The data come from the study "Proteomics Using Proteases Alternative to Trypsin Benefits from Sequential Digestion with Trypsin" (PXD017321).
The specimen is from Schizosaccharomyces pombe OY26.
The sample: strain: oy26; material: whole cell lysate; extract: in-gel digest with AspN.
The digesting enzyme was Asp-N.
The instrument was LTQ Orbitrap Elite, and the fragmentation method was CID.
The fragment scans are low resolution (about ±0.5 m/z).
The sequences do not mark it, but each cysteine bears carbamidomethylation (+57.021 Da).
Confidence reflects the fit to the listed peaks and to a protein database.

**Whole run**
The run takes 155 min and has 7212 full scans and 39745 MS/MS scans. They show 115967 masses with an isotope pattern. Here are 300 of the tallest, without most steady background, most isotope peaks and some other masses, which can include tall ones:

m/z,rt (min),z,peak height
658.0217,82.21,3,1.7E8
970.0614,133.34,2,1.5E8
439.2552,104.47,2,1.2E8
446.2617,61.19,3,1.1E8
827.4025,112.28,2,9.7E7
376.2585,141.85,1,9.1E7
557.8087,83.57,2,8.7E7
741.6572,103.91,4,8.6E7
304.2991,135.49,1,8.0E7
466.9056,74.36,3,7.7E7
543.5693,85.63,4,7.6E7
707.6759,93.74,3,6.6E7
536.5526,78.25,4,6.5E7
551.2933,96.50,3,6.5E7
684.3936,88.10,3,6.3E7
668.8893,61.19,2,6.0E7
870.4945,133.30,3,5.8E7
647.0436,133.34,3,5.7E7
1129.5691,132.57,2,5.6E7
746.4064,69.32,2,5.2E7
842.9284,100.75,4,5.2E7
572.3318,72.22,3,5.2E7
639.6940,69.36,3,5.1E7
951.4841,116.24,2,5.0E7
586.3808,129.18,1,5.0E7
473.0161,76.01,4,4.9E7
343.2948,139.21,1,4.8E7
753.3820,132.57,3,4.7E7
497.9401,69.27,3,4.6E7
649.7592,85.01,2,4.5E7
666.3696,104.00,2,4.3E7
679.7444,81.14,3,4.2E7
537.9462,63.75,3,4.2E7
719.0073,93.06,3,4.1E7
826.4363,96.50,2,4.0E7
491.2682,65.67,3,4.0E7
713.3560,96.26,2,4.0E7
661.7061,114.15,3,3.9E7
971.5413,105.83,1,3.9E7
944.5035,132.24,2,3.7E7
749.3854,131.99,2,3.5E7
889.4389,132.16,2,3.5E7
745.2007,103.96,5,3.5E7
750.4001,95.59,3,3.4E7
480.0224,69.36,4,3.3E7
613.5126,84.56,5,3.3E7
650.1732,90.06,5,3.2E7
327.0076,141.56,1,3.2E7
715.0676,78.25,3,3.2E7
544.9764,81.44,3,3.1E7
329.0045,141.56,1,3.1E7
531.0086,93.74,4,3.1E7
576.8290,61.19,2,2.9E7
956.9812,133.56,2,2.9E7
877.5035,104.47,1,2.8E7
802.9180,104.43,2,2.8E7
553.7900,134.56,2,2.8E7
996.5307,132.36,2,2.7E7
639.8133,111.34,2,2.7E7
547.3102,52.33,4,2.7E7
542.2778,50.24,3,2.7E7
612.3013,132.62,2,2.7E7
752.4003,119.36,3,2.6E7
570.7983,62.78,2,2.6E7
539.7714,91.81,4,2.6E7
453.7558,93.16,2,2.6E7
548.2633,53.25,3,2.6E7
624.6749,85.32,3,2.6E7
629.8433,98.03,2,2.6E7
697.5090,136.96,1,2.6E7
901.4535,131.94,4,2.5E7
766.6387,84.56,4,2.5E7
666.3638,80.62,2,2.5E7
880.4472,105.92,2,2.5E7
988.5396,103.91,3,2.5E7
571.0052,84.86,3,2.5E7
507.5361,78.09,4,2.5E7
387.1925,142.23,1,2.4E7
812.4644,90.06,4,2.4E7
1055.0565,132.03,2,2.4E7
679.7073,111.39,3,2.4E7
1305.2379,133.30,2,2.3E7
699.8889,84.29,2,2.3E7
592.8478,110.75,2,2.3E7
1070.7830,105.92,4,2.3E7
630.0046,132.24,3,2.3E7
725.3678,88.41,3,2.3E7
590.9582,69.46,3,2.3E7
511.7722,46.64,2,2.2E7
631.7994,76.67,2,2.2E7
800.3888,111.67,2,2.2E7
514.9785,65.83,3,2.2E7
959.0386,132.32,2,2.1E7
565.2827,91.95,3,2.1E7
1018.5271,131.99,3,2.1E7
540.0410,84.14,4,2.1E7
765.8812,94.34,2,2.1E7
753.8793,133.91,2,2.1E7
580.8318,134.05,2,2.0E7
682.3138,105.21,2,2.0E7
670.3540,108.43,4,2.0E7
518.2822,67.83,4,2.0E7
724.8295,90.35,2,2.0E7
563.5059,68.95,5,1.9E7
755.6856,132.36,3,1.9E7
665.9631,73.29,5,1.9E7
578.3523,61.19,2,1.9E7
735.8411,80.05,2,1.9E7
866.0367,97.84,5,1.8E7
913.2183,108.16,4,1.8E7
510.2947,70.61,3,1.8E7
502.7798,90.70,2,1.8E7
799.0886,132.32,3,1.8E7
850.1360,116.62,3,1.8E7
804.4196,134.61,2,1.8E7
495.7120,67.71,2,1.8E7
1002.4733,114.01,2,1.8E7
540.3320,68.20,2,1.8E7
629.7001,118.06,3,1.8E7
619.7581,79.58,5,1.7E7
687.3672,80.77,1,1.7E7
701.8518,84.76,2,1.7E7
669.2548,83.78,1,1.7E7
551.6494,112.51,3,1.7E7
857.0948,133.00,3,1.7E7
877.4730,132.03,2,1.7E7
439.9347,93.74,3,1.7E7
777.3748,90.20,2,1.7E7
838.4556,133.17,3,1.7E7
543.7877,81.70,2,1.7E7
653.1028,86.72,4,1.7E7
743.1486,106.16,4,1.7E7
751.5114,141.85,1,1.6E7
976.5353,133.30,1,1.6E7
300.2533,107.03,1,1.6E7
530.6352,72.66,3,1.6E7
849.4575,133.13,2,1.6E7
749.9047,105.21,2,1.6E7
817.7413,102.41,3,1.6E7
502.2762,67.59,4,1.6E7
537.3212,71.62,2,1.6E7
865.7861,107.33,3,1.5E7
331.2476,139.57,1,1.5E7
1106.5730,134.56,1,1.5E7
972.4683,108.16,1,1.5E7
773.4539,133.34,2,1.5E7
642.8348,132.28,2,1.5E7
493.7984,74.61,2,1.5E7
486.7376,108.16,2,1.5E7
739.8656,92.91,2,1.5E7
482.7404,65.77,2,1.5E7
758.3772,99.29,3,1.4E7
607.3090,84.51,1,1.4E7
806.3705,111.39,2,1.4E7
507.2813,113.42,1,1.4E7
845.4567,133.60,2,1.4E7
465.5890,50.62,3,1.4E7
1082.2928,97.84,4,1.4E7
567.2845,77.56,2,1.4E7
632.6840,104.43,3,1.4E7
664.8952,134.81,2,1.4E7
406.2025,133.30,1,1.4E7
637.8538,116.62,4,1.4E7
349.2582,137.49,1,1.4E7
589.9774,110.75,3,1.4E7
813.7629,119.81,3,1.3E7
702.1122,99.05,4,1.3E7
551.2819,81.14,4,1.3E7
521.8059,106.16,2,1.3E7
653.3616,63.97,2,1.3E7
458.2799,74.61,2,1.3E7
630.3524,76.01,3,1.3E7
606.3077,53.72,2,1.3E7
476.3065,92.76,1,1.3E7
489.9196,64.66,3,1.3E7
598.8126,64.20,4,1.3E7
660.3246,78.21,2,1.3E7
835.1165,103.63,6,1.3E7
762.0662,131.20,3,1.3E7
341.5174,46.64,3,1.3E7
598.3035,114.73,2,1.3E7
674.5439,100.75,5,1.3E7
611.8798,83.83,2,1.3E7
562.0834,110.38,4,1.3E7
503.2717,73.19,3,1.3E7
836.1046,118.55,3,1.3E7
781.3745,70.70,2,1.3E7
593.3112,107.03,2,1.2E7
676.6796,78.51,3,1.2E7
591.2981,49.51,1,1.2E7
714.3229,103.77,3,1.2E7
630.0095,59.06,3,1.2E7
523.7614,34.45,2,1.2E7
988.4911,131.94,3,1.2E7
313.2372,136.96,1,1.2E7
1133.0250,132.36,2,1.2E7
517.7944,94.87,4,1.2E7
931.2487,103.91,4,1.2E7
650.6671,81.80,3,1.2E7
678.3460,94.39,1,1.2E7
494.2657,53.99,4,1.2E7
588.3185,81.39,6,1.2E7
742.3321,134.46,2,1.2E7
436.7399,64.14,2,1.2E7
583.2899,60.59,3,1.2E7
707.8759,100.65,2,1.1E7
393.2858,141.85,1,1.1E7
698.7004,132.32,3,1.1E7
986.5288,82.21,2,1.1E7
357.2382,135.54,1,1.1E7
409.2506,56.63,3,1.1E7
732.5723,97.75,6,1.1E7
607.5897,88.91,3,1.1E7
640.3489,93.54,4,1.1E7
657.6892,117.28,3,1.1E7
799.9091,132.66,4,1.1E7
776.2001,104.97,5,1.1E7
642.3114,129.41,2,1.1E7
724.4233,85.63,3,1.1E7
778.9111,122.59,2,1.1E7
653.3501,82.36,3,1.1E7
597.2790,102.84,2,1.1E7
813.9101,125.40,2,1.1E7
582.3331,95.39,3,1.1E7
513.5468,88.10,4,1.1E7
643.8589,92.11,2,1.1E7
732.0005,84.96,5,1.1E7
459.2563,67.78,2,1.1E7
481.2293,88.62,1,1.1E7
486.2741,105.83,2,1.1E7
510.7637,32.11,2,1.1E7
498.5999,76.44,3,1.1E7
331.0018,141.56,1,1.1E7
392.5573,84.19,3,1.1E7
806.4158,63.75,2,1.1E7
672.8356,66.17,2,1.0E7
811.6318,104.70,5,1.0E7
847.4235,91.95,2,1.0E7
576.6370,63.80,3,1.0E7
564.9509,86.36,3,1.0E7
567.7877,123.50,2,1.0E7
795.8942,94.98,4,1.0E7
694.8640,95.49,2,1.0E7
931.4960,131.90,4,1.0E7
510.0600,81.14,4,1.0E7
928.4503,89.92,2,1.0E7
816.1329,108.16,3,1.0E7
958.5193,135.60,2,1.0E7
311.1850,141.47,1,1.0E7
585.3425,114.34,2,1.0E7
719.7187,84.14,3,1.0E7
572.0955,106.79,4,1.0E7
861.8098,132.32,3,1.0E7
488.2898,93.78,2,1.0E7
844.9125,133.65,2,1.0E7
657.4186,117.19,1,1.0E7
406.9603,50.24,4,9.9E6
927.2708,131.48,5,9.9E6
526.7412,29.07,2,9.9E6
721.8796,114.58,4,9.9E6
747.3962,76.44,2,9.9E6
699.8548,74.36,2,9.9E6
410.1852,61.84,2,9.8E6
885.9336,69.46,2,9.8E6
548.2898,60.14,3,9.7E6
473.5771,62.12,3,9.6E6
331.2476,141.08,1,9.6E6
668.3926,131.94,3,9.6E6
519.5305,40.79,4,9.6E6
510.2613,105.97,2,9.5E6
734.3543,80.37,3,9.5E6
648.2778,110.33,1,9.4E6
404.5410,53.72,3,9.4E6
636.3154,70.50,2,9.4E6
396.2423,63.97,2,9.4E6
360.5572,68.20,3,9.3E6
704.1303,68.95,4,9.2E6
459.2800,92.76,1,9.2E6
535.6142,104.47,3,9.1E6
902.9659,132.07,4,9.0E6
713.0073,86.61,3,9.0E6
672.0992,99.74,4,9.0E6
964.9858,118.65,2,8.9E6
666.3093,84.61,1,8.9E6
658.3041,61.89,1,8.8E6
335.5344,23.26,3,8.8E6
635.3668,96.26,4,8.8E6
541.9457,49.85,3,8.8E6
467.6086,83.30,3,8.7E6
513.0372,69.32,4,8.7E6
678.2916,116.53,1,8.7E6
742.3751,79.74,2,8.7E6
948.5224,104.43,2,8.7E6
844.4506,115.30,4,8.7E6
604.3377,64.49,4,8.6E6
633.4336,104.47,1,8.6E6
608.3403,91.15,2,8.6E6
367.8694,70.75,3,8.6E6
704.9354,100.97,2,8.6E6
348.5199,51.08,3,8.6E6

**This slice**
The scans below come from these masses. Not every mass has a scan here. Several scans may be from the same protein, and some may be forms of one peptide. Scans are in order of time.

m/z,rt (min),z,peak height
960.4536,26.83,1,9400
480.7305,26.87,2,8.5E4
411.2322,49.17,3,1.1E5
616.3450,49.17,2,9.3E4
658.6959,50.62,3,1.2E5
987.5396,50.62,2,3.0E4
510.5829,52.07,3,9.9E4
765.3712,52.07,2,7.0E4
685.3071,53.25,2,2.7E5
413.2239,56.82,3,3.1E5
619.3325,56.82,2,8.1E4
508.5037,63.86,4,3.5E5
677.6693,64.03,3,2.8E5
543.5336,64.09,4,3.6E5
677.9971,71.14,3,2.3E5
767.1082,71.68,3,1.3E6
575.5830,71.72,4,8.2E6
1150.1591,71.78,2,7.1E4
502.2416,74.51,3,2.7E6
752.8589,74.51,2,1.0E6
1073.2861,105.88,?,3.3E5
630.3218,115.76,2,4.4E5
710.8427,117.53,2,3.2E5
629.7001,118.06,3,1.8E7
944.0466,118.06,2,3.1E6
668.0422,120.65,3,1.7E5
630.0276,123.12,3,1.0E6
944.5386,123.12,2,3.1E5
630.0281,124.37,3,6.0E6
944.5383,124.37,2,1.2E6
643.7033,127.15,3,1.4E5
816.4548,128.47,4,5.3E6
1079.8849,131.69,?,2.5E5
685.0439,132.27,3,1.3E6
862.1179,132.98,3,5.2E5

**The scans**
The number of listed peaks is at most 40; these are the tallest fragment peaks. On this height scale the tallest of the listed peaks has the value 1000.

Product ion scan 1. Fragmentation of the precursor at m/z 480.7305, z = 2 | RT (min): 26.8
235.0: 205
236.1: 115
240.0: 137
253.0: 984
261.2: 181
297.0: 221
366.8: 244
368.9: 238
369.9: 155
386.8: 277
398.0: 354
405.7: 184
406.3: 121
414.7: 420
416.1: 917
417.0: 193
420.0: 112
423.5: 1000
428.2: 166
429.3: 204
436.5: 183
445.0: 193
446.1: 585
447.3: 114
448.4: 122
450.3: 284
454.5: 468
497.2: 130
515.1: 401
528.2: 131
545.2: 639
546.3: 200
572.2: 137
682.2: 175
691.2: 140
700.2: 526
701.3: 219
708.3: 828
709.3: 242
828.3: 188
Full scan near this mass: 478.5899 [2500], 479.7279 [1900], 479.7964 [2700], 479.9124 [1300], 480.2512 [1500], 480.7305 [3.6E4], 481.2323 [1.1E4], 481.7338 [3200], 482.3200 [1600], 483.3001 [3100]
Annotation: 423.5 y7++, 253.0 b2, 416.1 b3, 708.3 y6, 545.2 y5, 446.1 y4, 700.2 b6, 414.7 b7++, 515.1 b4, 398.0 b3-H2O, 709.3 y6 isotope, 701.3 b6 isotope, 235.0 b2-H2O, 546.3 y5 isotope, 417.0 b3 isotope, 828.3 b7, 682.2 b6-H2O, 691.2 y6-NH3, 572.2 b5, 528.2 y5-NH3, 497.2 b4-H2O, 447.3 y4 isotope
Top hit: DHYVGQKN
Reliability: very high

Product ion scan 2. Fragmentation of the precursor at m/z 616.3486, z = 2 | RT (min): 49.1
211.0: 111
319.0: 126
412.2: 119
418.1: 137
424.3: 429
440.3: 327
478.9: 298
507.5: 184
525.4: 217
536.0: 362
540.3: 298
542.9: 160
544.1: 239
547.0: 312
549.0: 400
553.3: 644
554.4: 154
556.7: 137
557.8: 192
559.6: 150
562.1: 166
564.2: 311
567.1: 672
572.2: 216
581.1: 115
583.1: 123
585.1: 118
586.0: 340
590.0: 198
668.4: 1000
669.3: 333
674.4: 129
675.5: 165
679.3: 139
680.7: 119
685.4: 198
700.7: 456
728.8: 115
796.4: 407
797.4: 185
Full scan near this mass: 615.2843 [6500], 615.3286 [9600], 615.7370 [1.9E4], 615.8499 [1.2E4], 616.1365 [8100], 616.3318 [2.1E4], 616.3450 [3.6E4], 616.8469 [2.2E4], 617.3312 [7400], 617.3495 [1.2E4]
Annotation: 668.4 b6, 553.3 b5, 796.4 b7, 669.3 b6 isotope, 440.3 b4, 564.2 y5, 478.9 b8++, 525.4 a5, 797.4 b7 isotope, 554.4 b5 isotope, 679.3 y6, 418.1 y4-H2O, 412.2 a4, 211.0 b2-NH3
Top hit: ARIVIDKCGTV
Reliability: high

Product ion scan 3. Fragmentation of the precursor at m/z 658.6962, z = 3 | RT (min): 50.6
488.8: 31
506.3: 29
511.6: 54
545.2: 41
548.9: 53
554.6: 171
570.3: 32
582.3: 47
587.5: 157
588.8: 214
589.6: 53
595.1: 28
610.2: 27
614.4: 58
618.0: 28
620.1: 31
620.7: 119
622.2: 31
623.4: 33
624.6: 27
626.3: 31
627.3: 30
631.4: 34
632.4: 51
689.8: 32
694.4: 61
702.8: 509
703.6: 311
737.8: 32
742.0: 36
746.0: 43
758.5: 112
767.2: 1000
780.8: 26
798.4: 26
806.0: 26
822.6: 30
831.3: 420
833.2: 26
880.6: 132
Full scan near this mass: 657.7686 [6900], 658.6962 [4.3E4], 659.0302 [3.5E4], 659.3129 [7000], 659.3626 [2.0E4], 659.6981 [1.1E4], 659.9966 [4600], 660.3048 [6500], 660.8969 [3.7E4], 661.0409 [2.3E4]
Annotation: 767.2 y15++, 702.8 y14++, 831.3 y16++, 588.8 y12++, 554.6 y16+++, 587.5 y17+++, 880.6 y17++, 620.7 y18+++ or b12-NH3++, 631.4 y6, 570.3 b5, 798.4 b7
Top hit: DVVKKVESLGSNSGATRAR
Reliability: high

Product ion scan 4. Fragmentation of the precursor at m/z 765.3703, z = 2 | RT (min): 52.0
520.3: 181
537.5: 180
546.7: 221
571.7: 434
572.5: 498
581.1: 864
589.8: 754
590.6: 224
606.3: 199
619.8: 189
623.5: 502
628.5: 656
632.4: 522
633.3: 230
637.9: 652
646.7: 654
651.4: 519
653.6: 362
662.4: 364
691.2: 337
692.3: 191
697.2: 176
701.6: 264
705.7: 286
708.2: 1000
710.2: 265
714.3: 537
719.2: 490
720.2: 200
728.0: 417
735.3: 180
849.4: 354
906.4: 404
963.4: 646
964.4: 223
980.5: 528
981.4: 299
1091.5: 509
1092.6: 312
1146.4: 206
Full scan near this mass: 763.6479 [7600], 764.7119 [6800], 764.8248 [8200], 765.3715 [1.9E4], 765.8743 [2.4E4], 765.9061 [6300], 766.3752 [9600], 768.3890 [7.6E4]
Annotation: 963.4 b10, 1091.5 b11, 906.4 b9, 849.4 b8, 691.2 b6, 1092.6 b11 isotope, 964.4 b10 isotope, 606.3 y6-H2O, 692.3 b6 isotope, 520.3 b4
Top hit: DFTRGNGTGGKSIYG
Reliability: very high

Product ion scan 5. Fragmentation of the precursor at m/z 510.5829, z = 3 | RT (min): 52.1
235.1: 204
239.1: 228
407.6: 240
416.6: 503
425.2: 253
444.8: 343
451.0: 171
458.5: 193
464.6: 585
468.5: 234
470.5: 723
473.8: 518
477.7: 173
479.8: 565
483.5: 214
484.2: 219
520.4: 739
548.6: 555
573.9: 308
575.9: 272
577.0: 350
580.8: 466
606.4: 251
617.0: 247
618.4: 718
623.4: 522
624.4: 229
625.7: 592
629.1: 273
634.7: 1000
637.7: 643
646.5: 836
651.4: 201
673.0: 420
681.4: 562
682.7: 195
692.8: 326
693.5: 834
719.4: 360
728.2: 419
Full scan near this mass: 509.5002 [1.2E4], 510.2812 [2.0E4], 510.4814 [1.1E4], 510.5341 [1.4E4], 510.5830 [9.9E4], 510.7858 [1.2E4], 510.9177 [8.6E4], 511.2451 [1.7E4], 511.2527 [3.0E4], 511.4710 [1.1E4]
Annotation: 634.7 y13++, 646.5 b13++, 520.4 b4, 681.4 y7, 728.2 b14++, 425.2 b8++, 606.4 y6-H2O, 468.5 y10-H2O++, 239.1 y2, 235.1 a2, 477.7 y10++
Top hit: DFTRGNGTGGKSIYG
Reliability: very high

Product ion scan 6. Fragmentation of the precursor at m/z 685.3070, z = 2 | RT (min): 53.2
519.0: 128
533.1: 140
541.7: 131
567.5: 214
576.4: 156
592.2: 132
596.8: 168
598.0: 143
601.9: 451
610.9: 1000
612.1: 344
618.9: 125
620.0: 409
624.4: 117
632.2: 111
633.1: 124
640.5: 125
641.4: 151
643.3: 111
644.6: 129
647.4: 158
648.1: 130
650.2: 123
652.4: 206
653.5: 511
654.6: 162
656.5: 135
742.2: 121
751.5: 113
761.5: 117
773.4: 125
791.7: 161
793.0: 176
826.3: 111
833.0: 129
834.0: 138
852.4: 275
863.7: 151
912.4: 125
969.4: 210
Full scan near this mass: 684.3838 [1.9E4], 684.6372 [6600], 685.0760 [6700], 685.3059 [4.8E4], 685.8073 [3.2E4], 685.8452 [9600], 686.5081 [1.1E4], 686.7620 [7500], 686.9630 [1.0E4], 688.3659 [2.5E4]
Annotation: nothing assigned
Top hit: no reliable match

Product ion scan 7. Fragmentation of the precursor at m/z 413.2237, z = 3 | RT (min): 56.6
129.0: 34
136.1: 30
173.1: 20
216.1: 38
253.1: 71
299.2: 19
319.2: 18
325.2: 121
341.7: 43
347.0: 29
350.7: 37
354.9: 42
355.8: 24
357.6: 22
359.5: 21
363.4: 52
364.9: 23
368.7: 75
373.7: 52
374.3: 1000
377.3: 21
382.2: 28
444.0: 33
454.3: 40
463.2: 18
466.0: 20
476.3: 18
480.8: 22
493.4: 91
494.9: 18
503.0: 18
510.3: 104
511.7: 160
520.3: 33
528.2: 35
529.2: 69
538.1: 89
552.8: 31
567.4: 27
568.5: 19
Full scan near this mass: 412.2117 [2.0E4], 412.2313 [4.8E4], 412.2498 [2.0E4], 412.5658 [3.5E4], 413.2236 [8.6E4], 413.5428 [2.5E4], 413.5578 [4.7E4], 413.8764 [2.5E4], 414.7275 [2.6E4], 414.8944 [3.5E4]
Annotation: 510.3 y4, 493.4 y8++, 253.1 b2, 528.2 b4, 136.1 Imm-Y, 364.9 b6++
Top hit: DHFKSLISKY
Reliability: high

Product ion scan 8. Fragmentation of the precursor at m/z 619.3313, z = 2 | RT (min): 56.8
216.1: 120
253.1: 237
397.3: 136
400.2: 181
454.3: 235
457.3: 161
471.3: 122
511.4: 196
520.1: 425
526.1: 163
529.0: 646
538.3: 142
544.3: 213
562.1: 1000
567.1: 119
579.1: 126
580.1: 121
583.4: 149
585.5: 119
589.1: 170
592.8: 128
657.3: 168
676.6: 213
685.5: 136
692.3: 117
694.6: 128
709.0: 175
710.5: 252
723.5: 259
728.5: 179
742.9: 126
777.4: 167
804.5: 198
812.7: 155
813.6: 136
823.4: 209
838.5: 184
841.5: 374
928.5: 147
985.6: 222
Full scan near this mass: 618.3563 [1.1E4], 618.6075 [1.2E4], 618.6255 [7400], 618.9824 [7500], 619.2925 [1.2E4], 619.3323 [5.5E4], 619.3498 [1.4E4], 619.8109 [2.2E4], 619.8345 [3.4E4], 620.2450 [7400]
Annotation: 562.1 y9++, 529.0 b9++, 841.5 b7, 710.5 y6, 253.1 b2, 985.6 y8, 823.4 b7-H2O, 511.4 b4-NH3, 838.5 y7, 400.2 b3, 728.5 b6, 928.5 b8, 397.3 y3
Top hit: DHFKSLISKY
Reliability: very high

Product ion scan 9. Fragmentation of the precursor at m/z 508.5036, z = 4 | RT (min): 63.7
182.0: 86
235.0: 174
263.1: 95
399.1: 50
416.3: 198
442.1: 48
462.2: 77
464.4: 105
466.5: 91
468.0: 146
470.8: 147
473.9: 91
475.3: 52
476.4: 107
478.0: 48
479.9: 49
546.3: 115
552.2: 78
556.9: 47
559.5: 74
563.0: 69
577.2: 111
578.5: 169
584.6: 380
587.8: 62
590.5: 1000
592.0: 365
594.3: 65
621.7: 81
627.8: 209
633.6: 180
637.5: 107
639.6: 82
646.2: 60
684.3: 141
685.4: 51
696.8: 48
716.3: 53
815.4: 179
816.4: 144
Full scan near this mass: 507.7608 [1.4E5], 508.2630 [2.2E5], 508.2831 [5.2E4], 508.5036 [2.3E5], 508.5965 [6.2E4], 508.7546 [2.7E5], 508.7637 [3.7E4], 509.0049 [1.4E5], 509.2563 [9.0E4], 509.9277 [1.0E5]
Annotation: 592.0 y11++, 235.0 a2, 470.8 y8++, 546.3 b11++, 577.2 y5 or b5, 637.5 b13-H2O++, 263.1 y2 or b2, 639.6 y18+++ or b18+++, 646.2 b13++, 556.9 y16+++
Top hit: DFTRGNGTGGKSIYGEKFP
Reliability: very high

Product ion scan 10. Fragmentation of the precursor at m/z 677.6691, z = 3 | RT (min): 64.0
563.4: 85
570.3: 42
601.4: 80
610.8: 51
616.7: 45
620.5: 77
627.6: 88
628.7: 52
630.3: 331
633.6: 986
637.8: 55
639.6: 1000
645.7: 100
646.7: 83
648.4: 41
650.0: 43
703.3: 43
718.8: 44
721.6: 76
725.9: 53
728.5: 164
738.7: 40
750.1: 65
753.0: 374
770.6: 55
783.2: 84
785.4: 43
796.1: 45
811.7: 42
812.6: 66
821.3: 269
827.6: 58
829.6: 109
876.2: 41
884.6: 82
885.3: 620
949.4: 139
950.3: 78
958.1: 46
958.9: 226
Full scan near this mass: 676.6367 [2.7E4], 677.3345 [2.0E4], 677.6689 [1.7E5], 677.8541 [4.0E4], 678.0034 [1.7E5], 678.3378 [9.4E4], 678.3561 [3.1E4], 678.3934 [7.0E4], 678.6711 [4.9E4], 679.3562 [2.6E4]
Annotation: 639.6 y18+++ or b18+++, 885.3 y17++ or b17++, 821.3 b16++ or a8, 958.9 y18++ or b18++, 949.4 b18-H2O++ or y18-H2O++, 563.4 y10++
Top hit: DFTRGNGTGGKSIYGEKFP
Reliability: high

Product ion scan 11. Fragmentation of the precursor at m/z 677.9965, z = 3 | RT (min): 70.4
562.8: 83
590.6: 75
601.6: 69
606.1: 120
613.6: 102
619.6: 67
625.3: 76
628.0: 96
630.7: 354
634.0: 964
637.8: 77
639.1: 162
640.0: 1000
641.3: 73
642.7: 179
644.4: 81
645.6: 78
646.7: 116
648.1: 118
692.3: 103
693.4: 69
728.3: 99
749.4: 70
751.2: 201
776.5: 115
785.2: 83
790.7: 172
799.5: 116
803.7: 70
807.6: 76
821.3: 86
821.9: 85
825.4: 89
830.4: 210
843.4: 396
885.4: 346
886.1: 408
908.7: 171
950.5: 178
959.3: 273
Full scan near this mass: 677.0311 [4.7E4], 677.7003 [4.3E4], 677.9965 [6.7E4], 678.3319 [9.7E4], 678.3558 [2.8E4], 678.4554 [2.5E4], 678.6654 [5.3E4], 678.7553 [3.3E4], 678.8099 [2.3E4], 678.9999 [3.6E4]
Annotation: 640.0 y18+++ or b18+++, 885.4 y17++ or b17++, 959.3 y18++ or b18++, 642.7 y12++, 646.7 b13++, 692.3 b6, 728.3 y14++ or b14++, 821.3 b16++, 637.8 b13-H2O++, 749.4 b7
Top hit: DFTRGN(+0.98)GTGGKSIYGEKFP
Reliability: high

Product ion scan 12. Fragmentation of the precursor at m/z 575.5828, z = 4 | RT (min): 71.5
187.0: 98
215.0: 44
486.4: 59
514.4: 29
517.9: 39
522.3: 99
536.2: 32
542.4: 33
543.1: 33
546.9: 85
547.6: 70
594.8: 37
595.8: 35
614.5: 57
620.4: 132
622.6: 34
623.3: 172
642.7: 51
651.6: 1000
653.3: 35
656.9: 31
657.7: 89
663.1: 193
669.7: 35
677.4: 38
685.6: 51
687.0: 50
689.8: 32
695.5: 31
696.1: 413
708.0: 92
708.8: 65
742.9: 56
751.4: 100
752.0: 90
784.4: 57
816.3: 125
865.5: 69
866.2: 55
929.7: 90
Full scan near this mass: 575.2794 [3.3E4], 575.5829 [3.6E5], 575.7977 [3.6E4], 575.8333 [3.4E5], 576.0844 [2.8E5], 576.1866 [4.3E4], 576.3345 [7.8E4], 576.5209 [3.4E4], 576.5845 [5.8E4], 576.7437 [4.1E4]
Relative to scan 3, the neutral mass is about 325.24 Da heavier. Shifted by that mass, divided by the ion's charge: that scan's y12++ to 751.4 (y15++ here), y15++ to 929.7 (y18++ here), y16+++ to 663.1 (y19+++ here), y17+++ to 696.1 (y20+++ here).
Annotation: 651.6 y13++, 696.1 y20+++, 663.1 y19+++, 623.3 y12++, 816.3 y16++, 751.4 y15++, 522.3 y10++, 187.0 a2, 708.0 y14++, 929.7 y18++, 215.0 b2
Top hit: DVVKKVESLGSNSGATRARIVI
Reliability: high

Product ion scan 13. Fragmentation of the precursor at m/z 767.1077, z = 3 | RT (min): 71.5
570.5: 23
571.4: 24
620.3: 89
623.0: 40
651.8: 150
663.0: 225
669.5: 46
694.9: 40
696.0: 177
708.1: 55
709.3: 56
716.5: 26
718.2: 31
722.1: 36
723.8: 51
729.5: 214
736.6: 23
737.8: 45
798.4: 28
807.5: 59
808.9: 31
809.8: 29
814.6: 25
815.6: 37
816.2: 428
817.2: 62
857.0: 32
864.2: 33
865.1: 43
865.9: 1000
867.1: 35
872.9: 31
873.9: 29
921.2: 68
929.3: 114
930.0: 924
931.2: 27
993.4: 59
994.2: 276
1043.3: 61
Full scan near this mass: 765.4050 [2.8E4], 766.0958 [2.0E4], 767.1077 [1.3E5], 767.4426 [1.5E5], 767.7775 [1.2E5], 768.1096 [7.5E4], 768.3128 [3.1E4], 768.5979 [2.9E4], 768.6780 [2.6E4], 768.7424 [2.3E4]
Same neutral mass as scan 12, at another charge and at about the same time. Recurring here: scan 12's y12++, y13++, y14++, y16++, y18++, y19+++ and y20+++.
Annotation: 865.9 y17++, 930.0 y18++, 816.2 y16++, 663.0 y19+++, 696.0 y20+++, 651.8 y13++, 708.1 y14++, 669.5 b6, 623.0 y12++, 798.4 b7, 571.4 y5, 736.6 b15++
Top hit: DVVKKVESLGSNSGATRARIVI
Reliability: very high

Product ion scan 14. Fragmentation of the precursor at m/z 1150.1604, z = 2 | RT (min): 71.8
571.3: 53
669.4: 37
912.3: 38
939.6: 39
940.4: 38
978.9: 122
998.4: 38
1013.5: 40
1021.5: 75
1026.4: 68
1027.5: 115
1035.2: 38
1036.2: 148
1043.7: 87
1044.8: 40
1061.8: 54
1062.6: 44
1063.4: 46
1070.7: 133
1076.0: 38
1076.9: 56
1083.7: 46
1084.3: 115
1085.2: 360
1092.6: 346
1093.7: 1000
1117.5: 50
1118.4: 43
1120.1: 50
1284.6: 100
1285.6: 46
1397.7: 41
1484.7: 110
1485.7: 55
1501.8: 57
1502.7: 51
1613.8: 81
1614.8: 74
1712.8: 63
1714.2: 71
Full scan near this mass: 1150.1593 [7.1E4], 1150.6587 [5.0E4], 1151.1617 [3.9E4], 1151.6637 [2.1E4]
Annotation: 1092.6 y21++, 978.9 b19++, 1027.5 a10, 1484.7 y15-NH3, 1284.6 y13-NH3, 1043.7 y10, 1613.8 y16-NH3, 1614.8 y16-NH3 isotope, 1712.8 y17-NH3, 1501.8 y15, 1485.7 y15-NH3 isotope, 571.3 y5, 1502.7 y15 isotope, 1083.7 y21-H2O++, 1285.6 y13-NH3 isotope, 1397.7 y14-NH3, 1044.8 y10 isotope, 939.6 y9-NH3, 998.4 b9, 669.4 b6
Top hit: DVVKKVESLGSNSGATRARIVI
Reliability: high

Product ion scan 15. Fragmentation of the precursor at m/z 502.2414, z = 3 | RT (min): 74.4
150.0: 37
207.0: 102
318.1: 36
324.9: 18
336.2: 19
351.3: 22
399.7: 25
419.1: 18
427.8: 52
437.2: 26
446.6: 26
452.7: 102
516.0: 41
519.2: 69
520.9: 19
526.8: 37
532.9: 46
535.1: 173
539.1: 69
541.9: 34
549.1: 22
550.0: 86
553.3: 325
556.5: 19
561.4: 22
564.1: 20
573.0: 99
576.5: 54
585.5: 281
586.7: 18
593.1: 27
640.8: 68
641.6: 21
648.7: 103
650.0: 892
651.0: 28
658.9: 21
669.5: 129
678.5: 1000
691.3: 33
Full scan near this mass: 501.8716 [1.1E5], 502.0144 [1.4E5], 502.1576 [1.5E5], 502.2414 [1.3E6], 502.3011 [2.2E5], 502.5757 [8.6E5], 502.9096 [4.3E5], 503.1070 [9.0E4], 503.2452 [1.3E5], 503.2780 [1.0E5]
Annotation: 678.5 b13++, 650.0 b12++, 585.5 b11++, 535.1 b10++, 669.5 b13-H2O++, 207.0 y2, 452.7 b13+++, 150.0 y1, 437.2 y4, 336.2 y3
Top hit: DGKHVVFGEVTEGM
Reliability: high

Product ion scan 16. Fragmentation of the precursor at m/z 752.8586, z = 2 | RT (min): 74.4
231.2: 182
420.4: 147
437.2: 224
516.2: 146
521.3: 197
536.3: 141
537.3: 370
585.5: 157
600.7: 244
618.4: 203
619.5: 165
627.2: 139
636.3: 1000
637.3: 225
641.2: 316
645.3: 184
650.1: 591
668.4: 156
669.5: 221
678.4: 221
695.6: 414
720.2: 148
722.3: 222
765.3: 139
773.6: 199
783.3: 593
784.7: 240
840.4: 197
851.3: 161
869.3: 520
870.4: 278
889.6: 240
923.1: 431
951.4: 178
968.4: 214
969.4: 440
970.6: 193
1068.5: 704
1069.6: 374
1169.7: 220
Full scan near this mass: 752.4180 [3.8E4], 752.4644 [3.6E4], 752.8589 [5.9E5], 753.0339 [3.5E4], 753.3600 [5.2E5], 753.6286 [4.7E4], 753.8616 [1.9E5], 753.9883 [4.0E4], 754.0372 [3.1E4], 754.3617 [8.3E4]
Same neutral mass as scan 15, in a different charge state and at about the same time. The peaks in common include scan 15's b12++, b13++ and y4.
Annotation: 636.3 b6, 1068.5 b10, 783.3 b7, 650.1 b12++, 869.3 y8, 969.4 b9, 695.6 y13++, 1069.6 b10 isotope, 537.3 b5, 870.4 y8 isotope, 637.3 b6 isotope, 437.2 y4, 722.3 y7, 678.4 b13++, 1169.7 b11, 968.4 y9, 618.4 b6-H2O, 840.4 b8, 970.6 b9 isotope, 951.4 b9-H2O, 851.3 y8-H2O, 536.3 y5, 765.3 b7-H2O
Top hit: DGKHVVFGEVTEGM
Reliability: very high

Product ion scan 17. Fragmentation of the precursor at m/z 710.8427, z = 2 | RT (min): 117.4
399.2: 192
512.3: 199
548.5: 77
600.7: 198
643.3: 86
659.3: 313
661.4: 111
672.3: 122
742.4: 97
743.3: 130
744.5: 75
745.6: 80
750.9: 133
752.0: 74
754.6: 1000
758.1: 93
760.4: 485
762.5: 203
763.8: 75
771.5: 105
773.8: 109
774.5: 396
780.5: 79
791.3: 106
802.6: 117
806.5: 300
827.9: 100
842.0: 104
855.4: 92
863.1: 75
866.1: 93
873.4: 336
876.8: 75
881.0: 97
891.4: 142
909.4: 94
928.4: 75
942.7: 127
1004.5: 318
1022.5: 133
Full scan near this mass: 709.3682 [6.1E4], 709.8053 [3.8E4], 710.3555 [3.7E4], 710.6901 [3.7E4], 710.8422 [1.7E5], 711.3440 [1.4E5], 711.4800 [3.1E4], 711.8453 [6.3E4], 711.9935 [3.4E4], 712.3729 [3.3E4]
Annotation: 760.4 y6, 873.4 y7, 1004.5 y8, 659.3 y5, 762.5 b7, 512.3 y4, 399.2 y3 or b4-H2O, 891.4 b8-H2O, 1022.5 b9, 743.3 y6-NH3, 661.4 b6, 909.4 b8, 855.4 y7-H2O, 643.3 b6-H2O, 744.5 b7-H2O
Top hit: DSTLMLTFIENH
Reliability: very high

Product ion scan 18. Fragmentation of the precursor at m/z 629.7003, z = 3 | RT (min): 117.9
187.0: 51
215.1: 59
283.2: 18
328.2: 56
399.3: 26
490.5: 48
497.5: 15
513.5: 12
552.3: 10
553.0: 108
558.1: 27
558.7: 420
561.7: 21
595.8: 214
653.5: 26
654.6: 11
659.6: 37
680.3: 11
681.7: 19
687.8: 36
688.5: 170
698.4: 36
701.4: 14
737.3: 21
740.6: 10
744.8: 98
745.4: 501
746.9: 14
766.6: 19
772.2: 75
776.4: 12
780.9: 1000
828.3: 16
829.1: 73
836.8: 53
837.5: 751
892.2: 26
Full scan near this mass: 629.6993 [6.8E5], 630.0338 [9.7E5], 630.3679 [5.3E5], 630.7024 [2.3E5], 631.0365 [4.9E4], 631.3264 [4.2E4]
Annotation: 780.9 y14++, 558.7 y15+++, 595.8 y10++, 744.8 y13++, 215.1 b2, 328.2 b3, 490.5 y8++, 659.6 y11++, 698.4 b7, 399.3 b4, 653.5 y5, 766.6 y6, 654.6 y5 isotope
Top hit: DVIANGQPLGRIVFKLF
Reliability: very high

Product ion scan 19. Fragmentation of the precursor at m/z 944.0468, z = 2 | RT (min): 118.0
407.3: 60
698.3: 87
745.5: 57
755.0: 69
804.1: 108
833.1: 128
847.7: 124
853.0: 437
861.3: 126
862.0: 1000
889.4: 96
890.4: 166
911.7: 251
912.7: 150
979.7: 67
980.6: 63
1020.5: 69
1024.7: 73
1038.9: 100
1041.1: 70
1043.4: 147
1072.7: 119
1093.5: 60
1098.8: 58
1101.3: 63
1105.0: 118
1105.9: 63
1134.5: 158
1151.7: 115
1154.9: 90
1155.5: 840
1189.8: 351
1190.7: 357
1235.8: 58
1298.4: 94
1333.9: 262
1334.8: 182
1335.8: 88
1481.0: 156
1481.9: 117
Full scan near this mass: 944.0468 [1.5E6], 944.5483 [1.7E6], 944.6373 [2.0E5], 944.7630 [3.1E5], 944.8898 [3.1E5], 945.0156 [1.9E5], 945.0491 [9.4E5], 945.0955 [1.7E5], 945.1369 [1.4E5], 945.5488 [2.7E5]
Annotation: 862.0 b16++, 1189.8 y10, 1333.9 b13, 1334.8 b13 isotope, 890.4 b9-H2O, 1481.0 b14, 1481.9 b14 isotope, 698.3 b7, 979.7 y8, 1093.5 a11, 407.3 y3
Top hit: DVIANGQPLGRIVFKLF
Reliability: high

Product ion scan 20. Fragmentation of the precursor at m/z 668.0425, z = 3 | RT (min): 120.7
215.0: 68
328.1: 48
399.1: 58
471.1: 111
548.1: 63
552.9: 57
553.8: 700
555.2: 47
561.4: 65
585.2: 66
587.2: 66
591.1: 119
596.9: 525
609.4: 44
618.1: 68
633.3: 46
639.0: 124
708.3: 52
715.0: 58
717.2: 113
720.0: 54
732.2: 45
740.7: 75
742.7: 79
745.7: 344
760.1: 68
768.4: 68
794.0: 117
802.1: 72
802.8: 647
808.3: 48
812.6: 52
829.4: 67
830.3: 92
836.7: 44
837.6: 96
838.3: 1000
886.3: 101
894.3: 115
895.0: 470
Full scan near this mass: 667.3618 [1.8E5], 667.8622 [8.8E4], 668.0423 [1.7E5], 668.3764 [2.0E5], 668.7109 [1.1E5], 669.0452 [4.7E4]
Compared with scan 18, this peptide measures about 115.03 Da heavier. Recurring here: that scan's b2, b3 and b4. Moved by the same mass, divided by the ion's charge: that scan's y5 to 768.4 (y6 here), y8++ to 548.1 (y9++ here), y11++ to 717.2 (y12++ here), y13++ to 802.8 (y14++ here), y14++ to 838.3 (y15++ here).
Annotation: 838.3 y15++, 802.8 y14++, 596.9 y16+++, 895.0 y16++, 745.7 y13++, 717.2 y12++, 886.3 y16-NH3++, 215.0 b2, 768.4 y6, 561.4 b11++, 548.1 y9++, 399.1 b4, 328.1 b3
Top hit: DVIANGQPLGRIVFKLFD
Reliability: very high

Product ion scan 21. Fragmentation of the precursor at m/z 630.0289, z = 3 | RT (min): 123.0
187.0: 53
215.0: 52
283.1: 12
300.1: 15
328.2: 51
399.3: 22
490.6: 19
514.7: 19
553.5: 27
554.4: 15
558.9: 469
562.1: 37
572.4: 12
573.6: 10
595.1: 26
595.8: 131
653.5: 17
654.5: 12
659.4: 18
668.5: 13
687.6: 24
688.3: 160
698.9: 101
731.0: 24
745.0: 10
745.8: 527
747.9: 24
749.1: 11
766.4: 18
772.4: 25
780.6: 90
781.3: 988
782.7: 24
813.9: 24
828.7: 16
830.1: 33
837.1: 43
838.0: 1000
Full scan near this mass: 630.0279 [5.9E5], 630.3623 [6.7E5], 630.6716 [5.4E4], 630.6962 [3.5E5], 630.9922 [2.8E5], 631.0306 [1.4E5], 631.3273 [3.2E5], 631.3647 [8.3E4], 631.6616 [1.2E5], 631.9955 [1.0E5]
Relative to scan 18, the neutral mass is about 0.99 Da heavier. The peaks in common include scan 18's b2, b3, b4, y10++, y14++ and y15+++.
Annotation: 781.3 y14++, 745.8 y13++, 558.9 y15+++, 688.3 y12++, 595.8 y10++, 187.0 a2, 215.0 b2, 328.2 b3, 399.3 b4
Top hit: DVIAN(+0.98)GQPLGRIVFKLF
Reliability: moderate
Other candidates: DVIANGQ(+0.98)PLGRIVFKLF, very low
The fragments leave the site open.

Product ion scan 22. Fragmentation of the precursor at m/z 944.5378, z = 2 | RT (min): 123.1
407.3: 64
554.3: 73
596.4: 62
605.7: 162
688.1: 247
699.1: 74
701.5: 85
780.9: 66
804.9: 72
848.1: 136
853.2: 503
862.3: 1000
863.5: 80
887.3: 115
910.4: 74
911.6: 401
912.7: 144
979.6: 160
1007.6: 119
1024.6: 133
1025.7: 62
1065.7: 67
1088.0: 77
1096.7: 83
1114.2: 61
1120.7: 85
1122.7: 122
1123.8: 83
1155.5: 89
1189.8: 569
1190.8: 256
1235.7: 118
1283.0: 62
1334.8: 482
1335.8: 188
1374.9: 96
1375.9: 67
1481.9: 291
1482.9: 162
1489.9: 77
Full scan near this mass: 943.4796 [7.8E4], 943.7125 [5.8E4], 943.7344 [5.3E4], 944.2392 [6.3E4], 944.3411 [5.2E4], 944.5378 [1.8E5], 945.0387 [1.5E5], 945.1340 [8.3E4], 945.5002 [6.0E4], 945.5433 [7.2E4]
Against scan 19, this peptide measures about 0.98 Da heavier. The peaks in common include scan 19's b16++, y3, y8 and y10.
Annotation: 862.3 b16++, 1189.8 y10, 853.2 b16-H2O++, 1334.8 b13, 1481.9 b14, 1190.8 y10 isotope, 688.1 y12++, 1335.8 b13 isotope, 1482.9 b14 isotope, 979.6 y8, 1122.7 b11, 1235.7 b12, 887.3 y16++, 1374.9 y12, 1123.8 b11 isotope, 1489.9 y13, 1375.9 y12 isotope, 780.9 y14++, 407.3 y3
Top hit: DVIAN(+0.98)GQPLGRIVFKLF
Reliability: high
Other candidates: DVIANGQ(+0.98)PLGRIVFKLF, very low
The fragments leave the site open.

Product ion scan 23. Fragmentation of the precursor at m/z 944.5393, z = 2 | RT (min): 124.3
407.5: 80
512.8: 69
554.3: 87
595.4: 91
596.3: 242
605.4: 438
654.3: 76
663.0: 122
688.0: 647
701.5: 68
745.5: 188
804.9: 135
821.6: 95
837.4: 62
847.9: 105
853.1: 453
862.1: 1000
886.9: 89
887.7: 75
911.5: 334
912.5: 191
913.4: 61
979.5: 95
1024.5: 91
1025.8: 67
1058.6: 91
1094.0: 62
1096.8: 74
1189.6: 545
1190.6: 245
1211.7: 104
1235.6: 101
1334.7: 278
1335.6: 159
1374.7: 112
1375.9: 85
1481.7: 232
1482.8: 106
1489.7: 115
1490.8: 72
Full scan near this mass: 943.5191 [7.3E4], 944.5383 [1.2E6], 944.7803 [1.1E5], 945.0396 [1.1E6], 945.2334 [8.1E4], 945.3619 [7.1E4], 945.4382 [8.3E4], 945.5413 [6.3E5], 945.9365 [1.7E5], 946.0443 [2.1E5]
Same precursor as scan 22. Recurring here: scan 22's b14, b16++, y8, y10, y12, y12++, y13 and y16++.
Annotation: 862.1 b16++, 688.0 y12++, 1189.6 y10, 853.1 b16-H2O++, 1334.7 b13, 1190.6 y10 isotope, 1481.7 b14, 745.5 y13++, 1335.6 b13 isotope, 1489.7 y13, 1374.7 y12, 1482.8 b14 isotope, 1235.6 b12, 979.5 y8, 595.4 y10++, 886.9 y16++, 554.3 y4, 1375.9 y12 isotope, 1490.8 y13 isotope, 837.4 y15++
Top hit: DVIAN(+0.98)GQPLGRIVFKLF
Reliability: high
Other candidates: DVIANGQ(+0.98)PLGRIVFKLF, very low
The fragments leave the site open.

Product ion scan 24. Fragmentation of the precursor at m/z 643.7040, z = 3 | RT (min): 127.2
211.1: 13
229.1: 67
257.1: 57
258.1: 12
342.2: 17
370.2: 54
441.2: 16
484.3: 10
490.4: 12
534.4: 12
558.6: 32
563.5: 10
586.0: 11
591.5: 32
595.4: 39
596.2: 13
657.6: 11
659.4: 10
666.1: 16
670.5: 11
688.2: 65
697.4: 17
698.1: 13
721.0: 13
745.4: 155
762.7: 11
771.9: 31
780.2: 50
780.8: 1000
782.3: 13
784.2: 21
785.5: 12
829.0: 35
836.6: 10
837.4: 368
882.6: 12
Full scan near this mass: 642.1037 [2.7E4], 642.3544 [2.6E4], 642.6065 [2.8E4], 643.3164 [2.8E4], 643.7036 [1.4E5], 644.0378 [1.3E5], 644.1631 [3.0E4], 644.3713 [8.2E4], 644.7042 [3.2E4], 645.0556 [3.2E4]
Against scan 18, the neutral mass is about 42.01 Da heavier. The peaks in common include that scan's y14++ and y15+++. Shifted by that mass: that scan's b2 to 257.1, b3 to 370.2.
Annotation: 780.8 y14++, 837.4 b8 or y15++, 745.4 y13++, 229.1 a2, 257.1 b2, 370.2 b3, 558.6 y15+++, 591.5 y16+++
Top hit: (+42.01)-DVIANGQPLGRIVFKLF
Reliability: high

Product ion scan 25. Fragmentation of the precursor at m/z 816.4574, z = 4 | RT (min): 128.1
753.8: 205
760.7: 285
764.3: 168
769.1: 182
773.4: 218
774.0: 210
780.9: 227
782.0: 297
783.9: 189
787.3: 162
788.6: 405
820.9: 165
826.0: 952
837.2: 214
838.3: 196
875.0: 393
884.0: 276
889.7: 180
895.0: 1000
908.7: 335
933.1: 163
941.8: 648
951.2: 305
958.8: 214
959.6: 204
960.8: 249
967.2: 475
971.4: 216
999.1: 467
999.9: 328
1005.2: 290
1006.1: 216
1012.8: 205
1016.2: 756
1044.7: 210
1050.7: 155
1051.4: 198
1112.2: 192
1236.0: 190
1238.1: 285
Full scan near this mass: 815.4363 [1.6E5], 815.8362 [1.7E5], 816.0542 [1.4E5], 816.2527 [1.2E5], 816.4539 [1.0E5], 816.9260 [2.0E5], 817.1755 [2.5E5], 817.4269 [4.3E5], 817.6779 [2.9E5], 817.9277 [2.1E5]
Annotation: nothing assigned
Top hit: no confident match

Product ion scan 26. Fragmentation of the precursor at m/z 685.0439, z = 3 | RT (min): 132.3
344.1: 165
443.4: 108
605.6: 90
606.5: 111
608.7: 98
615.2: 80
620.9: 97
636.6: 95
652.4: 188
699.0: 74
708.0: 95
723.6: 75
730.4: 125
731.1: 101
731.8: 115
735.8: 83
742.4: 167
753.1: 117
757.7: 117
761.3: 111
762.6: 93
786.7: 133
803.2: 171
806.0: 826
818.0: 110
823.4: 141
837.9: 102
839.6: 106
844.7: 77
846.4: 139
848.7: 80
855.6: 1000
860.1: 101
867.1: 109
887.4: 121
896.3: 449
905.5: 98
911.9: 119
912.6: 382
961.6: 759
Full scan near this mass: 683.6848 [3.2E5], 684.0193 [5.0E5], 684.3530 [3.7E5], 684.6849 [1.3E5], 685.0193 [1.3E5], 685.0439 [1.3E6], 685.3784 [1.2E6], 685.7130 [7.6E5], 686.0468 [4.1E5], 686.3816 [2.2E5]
Annotation: 855.6 y16++, 806.0 y15++, 961.6 b18++, 896.3 b17++, 344.1 b3, 846.4 b16++ or y16-H2O++, 911.9 y17++, 762.6 y14++, 615.2 a6
Top hit: DDLVSLITAAHKAGIWVML
Reliability: high

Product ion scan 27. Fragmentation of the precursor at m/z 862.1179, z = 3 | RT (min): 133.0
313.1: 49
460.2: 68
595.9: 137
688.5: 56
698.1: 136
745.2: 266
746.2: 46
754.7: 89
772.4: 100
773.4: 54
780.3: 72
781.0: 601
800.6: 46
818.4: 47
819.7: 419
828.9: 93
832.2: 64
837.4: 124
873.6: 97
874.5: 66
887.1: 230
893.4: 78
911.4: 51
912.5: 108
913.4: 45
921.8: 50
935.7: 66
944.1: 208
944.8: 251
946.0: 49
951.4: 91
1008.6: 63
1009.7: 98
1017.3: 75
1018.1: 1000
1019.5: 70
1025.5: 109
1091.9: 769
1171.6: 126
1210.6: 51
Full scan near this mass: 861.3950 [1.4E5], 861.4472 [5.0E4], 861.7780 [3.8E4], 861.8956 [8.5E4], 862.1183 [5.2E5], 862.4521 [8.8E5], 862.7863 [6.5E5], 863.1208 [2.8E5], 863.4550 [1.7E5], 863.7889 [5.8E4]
Compared with scan 24, this peptide measures about 655.24 Da heavier. Recurring here: scan 24's y13++. Moved by the same mass: that scan's b2 to 912.5 (b7 here), b3 to 1025.5 (b8 here).
Annotation: 745.2 y13++, 944.1 y17++, 698.1 b5 or b12++, 1171.6 y20++ or y10-H2O, 837.4 y15++, 1025.5 b8, 912.5 b7, 832.2 b15++, 1210.6 b10, 913.4 b7 isotope
Top hit: (+42.01)-SNCFFDVIANGQPLGRIVFKLF
Reliability: high

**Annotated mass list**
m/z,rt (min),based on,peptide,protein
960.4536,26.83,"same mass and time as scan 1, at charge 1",DHYVGQKN,aah3
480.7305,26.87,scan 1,DHYVGQKN,aah3
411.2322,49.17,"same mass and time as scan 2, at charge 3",ARIVIDKCGTV,ppi1
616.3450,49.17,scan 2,ARIVIDKCGTV,ppi1
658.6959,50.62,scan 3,DVVKKVESLGSNSGATRAR,ppi1
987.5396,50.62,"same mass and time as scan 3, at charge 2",DVVKKVESLGSNSGATRAR,ppi1
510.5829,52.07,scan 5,DFTRGNGTGGKSIYG,ppi1
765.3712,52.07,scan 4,DFTRGNGTGGKSIYG,ppi1
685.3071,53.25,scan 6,unknown,-
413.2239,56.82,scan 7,DHFKSLISKY,aah3
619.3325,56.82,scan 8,DHFKSLISKY,aah3
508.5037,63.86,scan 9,DFTRGNGTGGKSIYGEKFP,ppi1
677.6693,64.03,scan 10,DFTRGNGTGGKSIYGEKFP,ppi1
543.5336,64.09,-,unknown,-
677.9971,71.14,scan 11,DFTRGN(+0.98)GTGGKSIYGEKFP,ppi1
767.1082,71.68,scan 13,DVVKKVESLGSNSGATRARIVI,ppi1
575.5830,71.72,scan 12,DVVKKVESLGSNSGATRARIVI,ppi1
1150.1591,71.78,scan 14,DVVKKVESLGSNSGATRARIVI,ppi1
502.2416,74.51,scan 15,DGKHVVFGEVTEGM,ppi1
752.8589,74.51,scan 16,DGKHVVFGEVTEGM,ppi1
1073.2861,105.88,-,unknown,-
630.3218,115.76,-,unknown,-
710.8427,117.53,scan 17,DSTLMLTFIENH,aah3
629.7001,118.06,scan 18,DVIANGQPLGRIVFKLF,ppi1
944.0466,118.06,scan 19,DVIANGQPLGRIVFKLF,ppi1
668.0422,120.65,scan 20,DVIANGQPLGRIVFKLFD,ppi1
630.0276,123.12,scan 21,DVIAN(+0.98)GQPLGRIVFKLF (uncertain),"ppi1, if the peptide is right"
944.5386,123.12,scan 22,DVIAN(+0.98)GQPLGRIVFKLF (site uncertain),ppi1
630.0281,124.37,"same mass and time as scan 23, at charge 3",DVIAN(+0.98)GQPLGRIVFKLF (site uncertain),ppi1
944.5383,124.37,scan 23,DVIAN(+0.98)GQPLGRIVFKLF (site uncertain),ppi1
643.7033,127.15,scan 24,(+42.01)-DVIANGQPLGRIVFKLF,ppi1
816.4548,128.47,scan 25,unknown,-
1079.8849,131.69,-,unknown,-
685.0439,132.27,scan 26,DDLVSLITAAHKAGIWVML,aah3
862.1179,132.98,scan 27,(+42.01)-SNCFFDVIANGQPLGRIVFKLF,ppi1

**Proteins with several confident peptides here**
- Scans 1, 7, 8, 17 and 26: 4 peptides of Alpha-amylase 3 (aah3, Q9Y7S9). These scans cover residues 120-138, 212-221, 310-321 and 417-424 of its 564 residues.
- Scans 2, 3, 4, 5, 9, 10, 11, 12, 13, 14, 15, 16, 18, 19, 20, 22, 23, 24 and 27: 9 peptides of Peptidyl-prolyl cis-trans isomerase (ppi1, P18253). These scans cover residues 2-24, 64-82 and 121-162 of its 162 residues. Scan 21 may belong here too.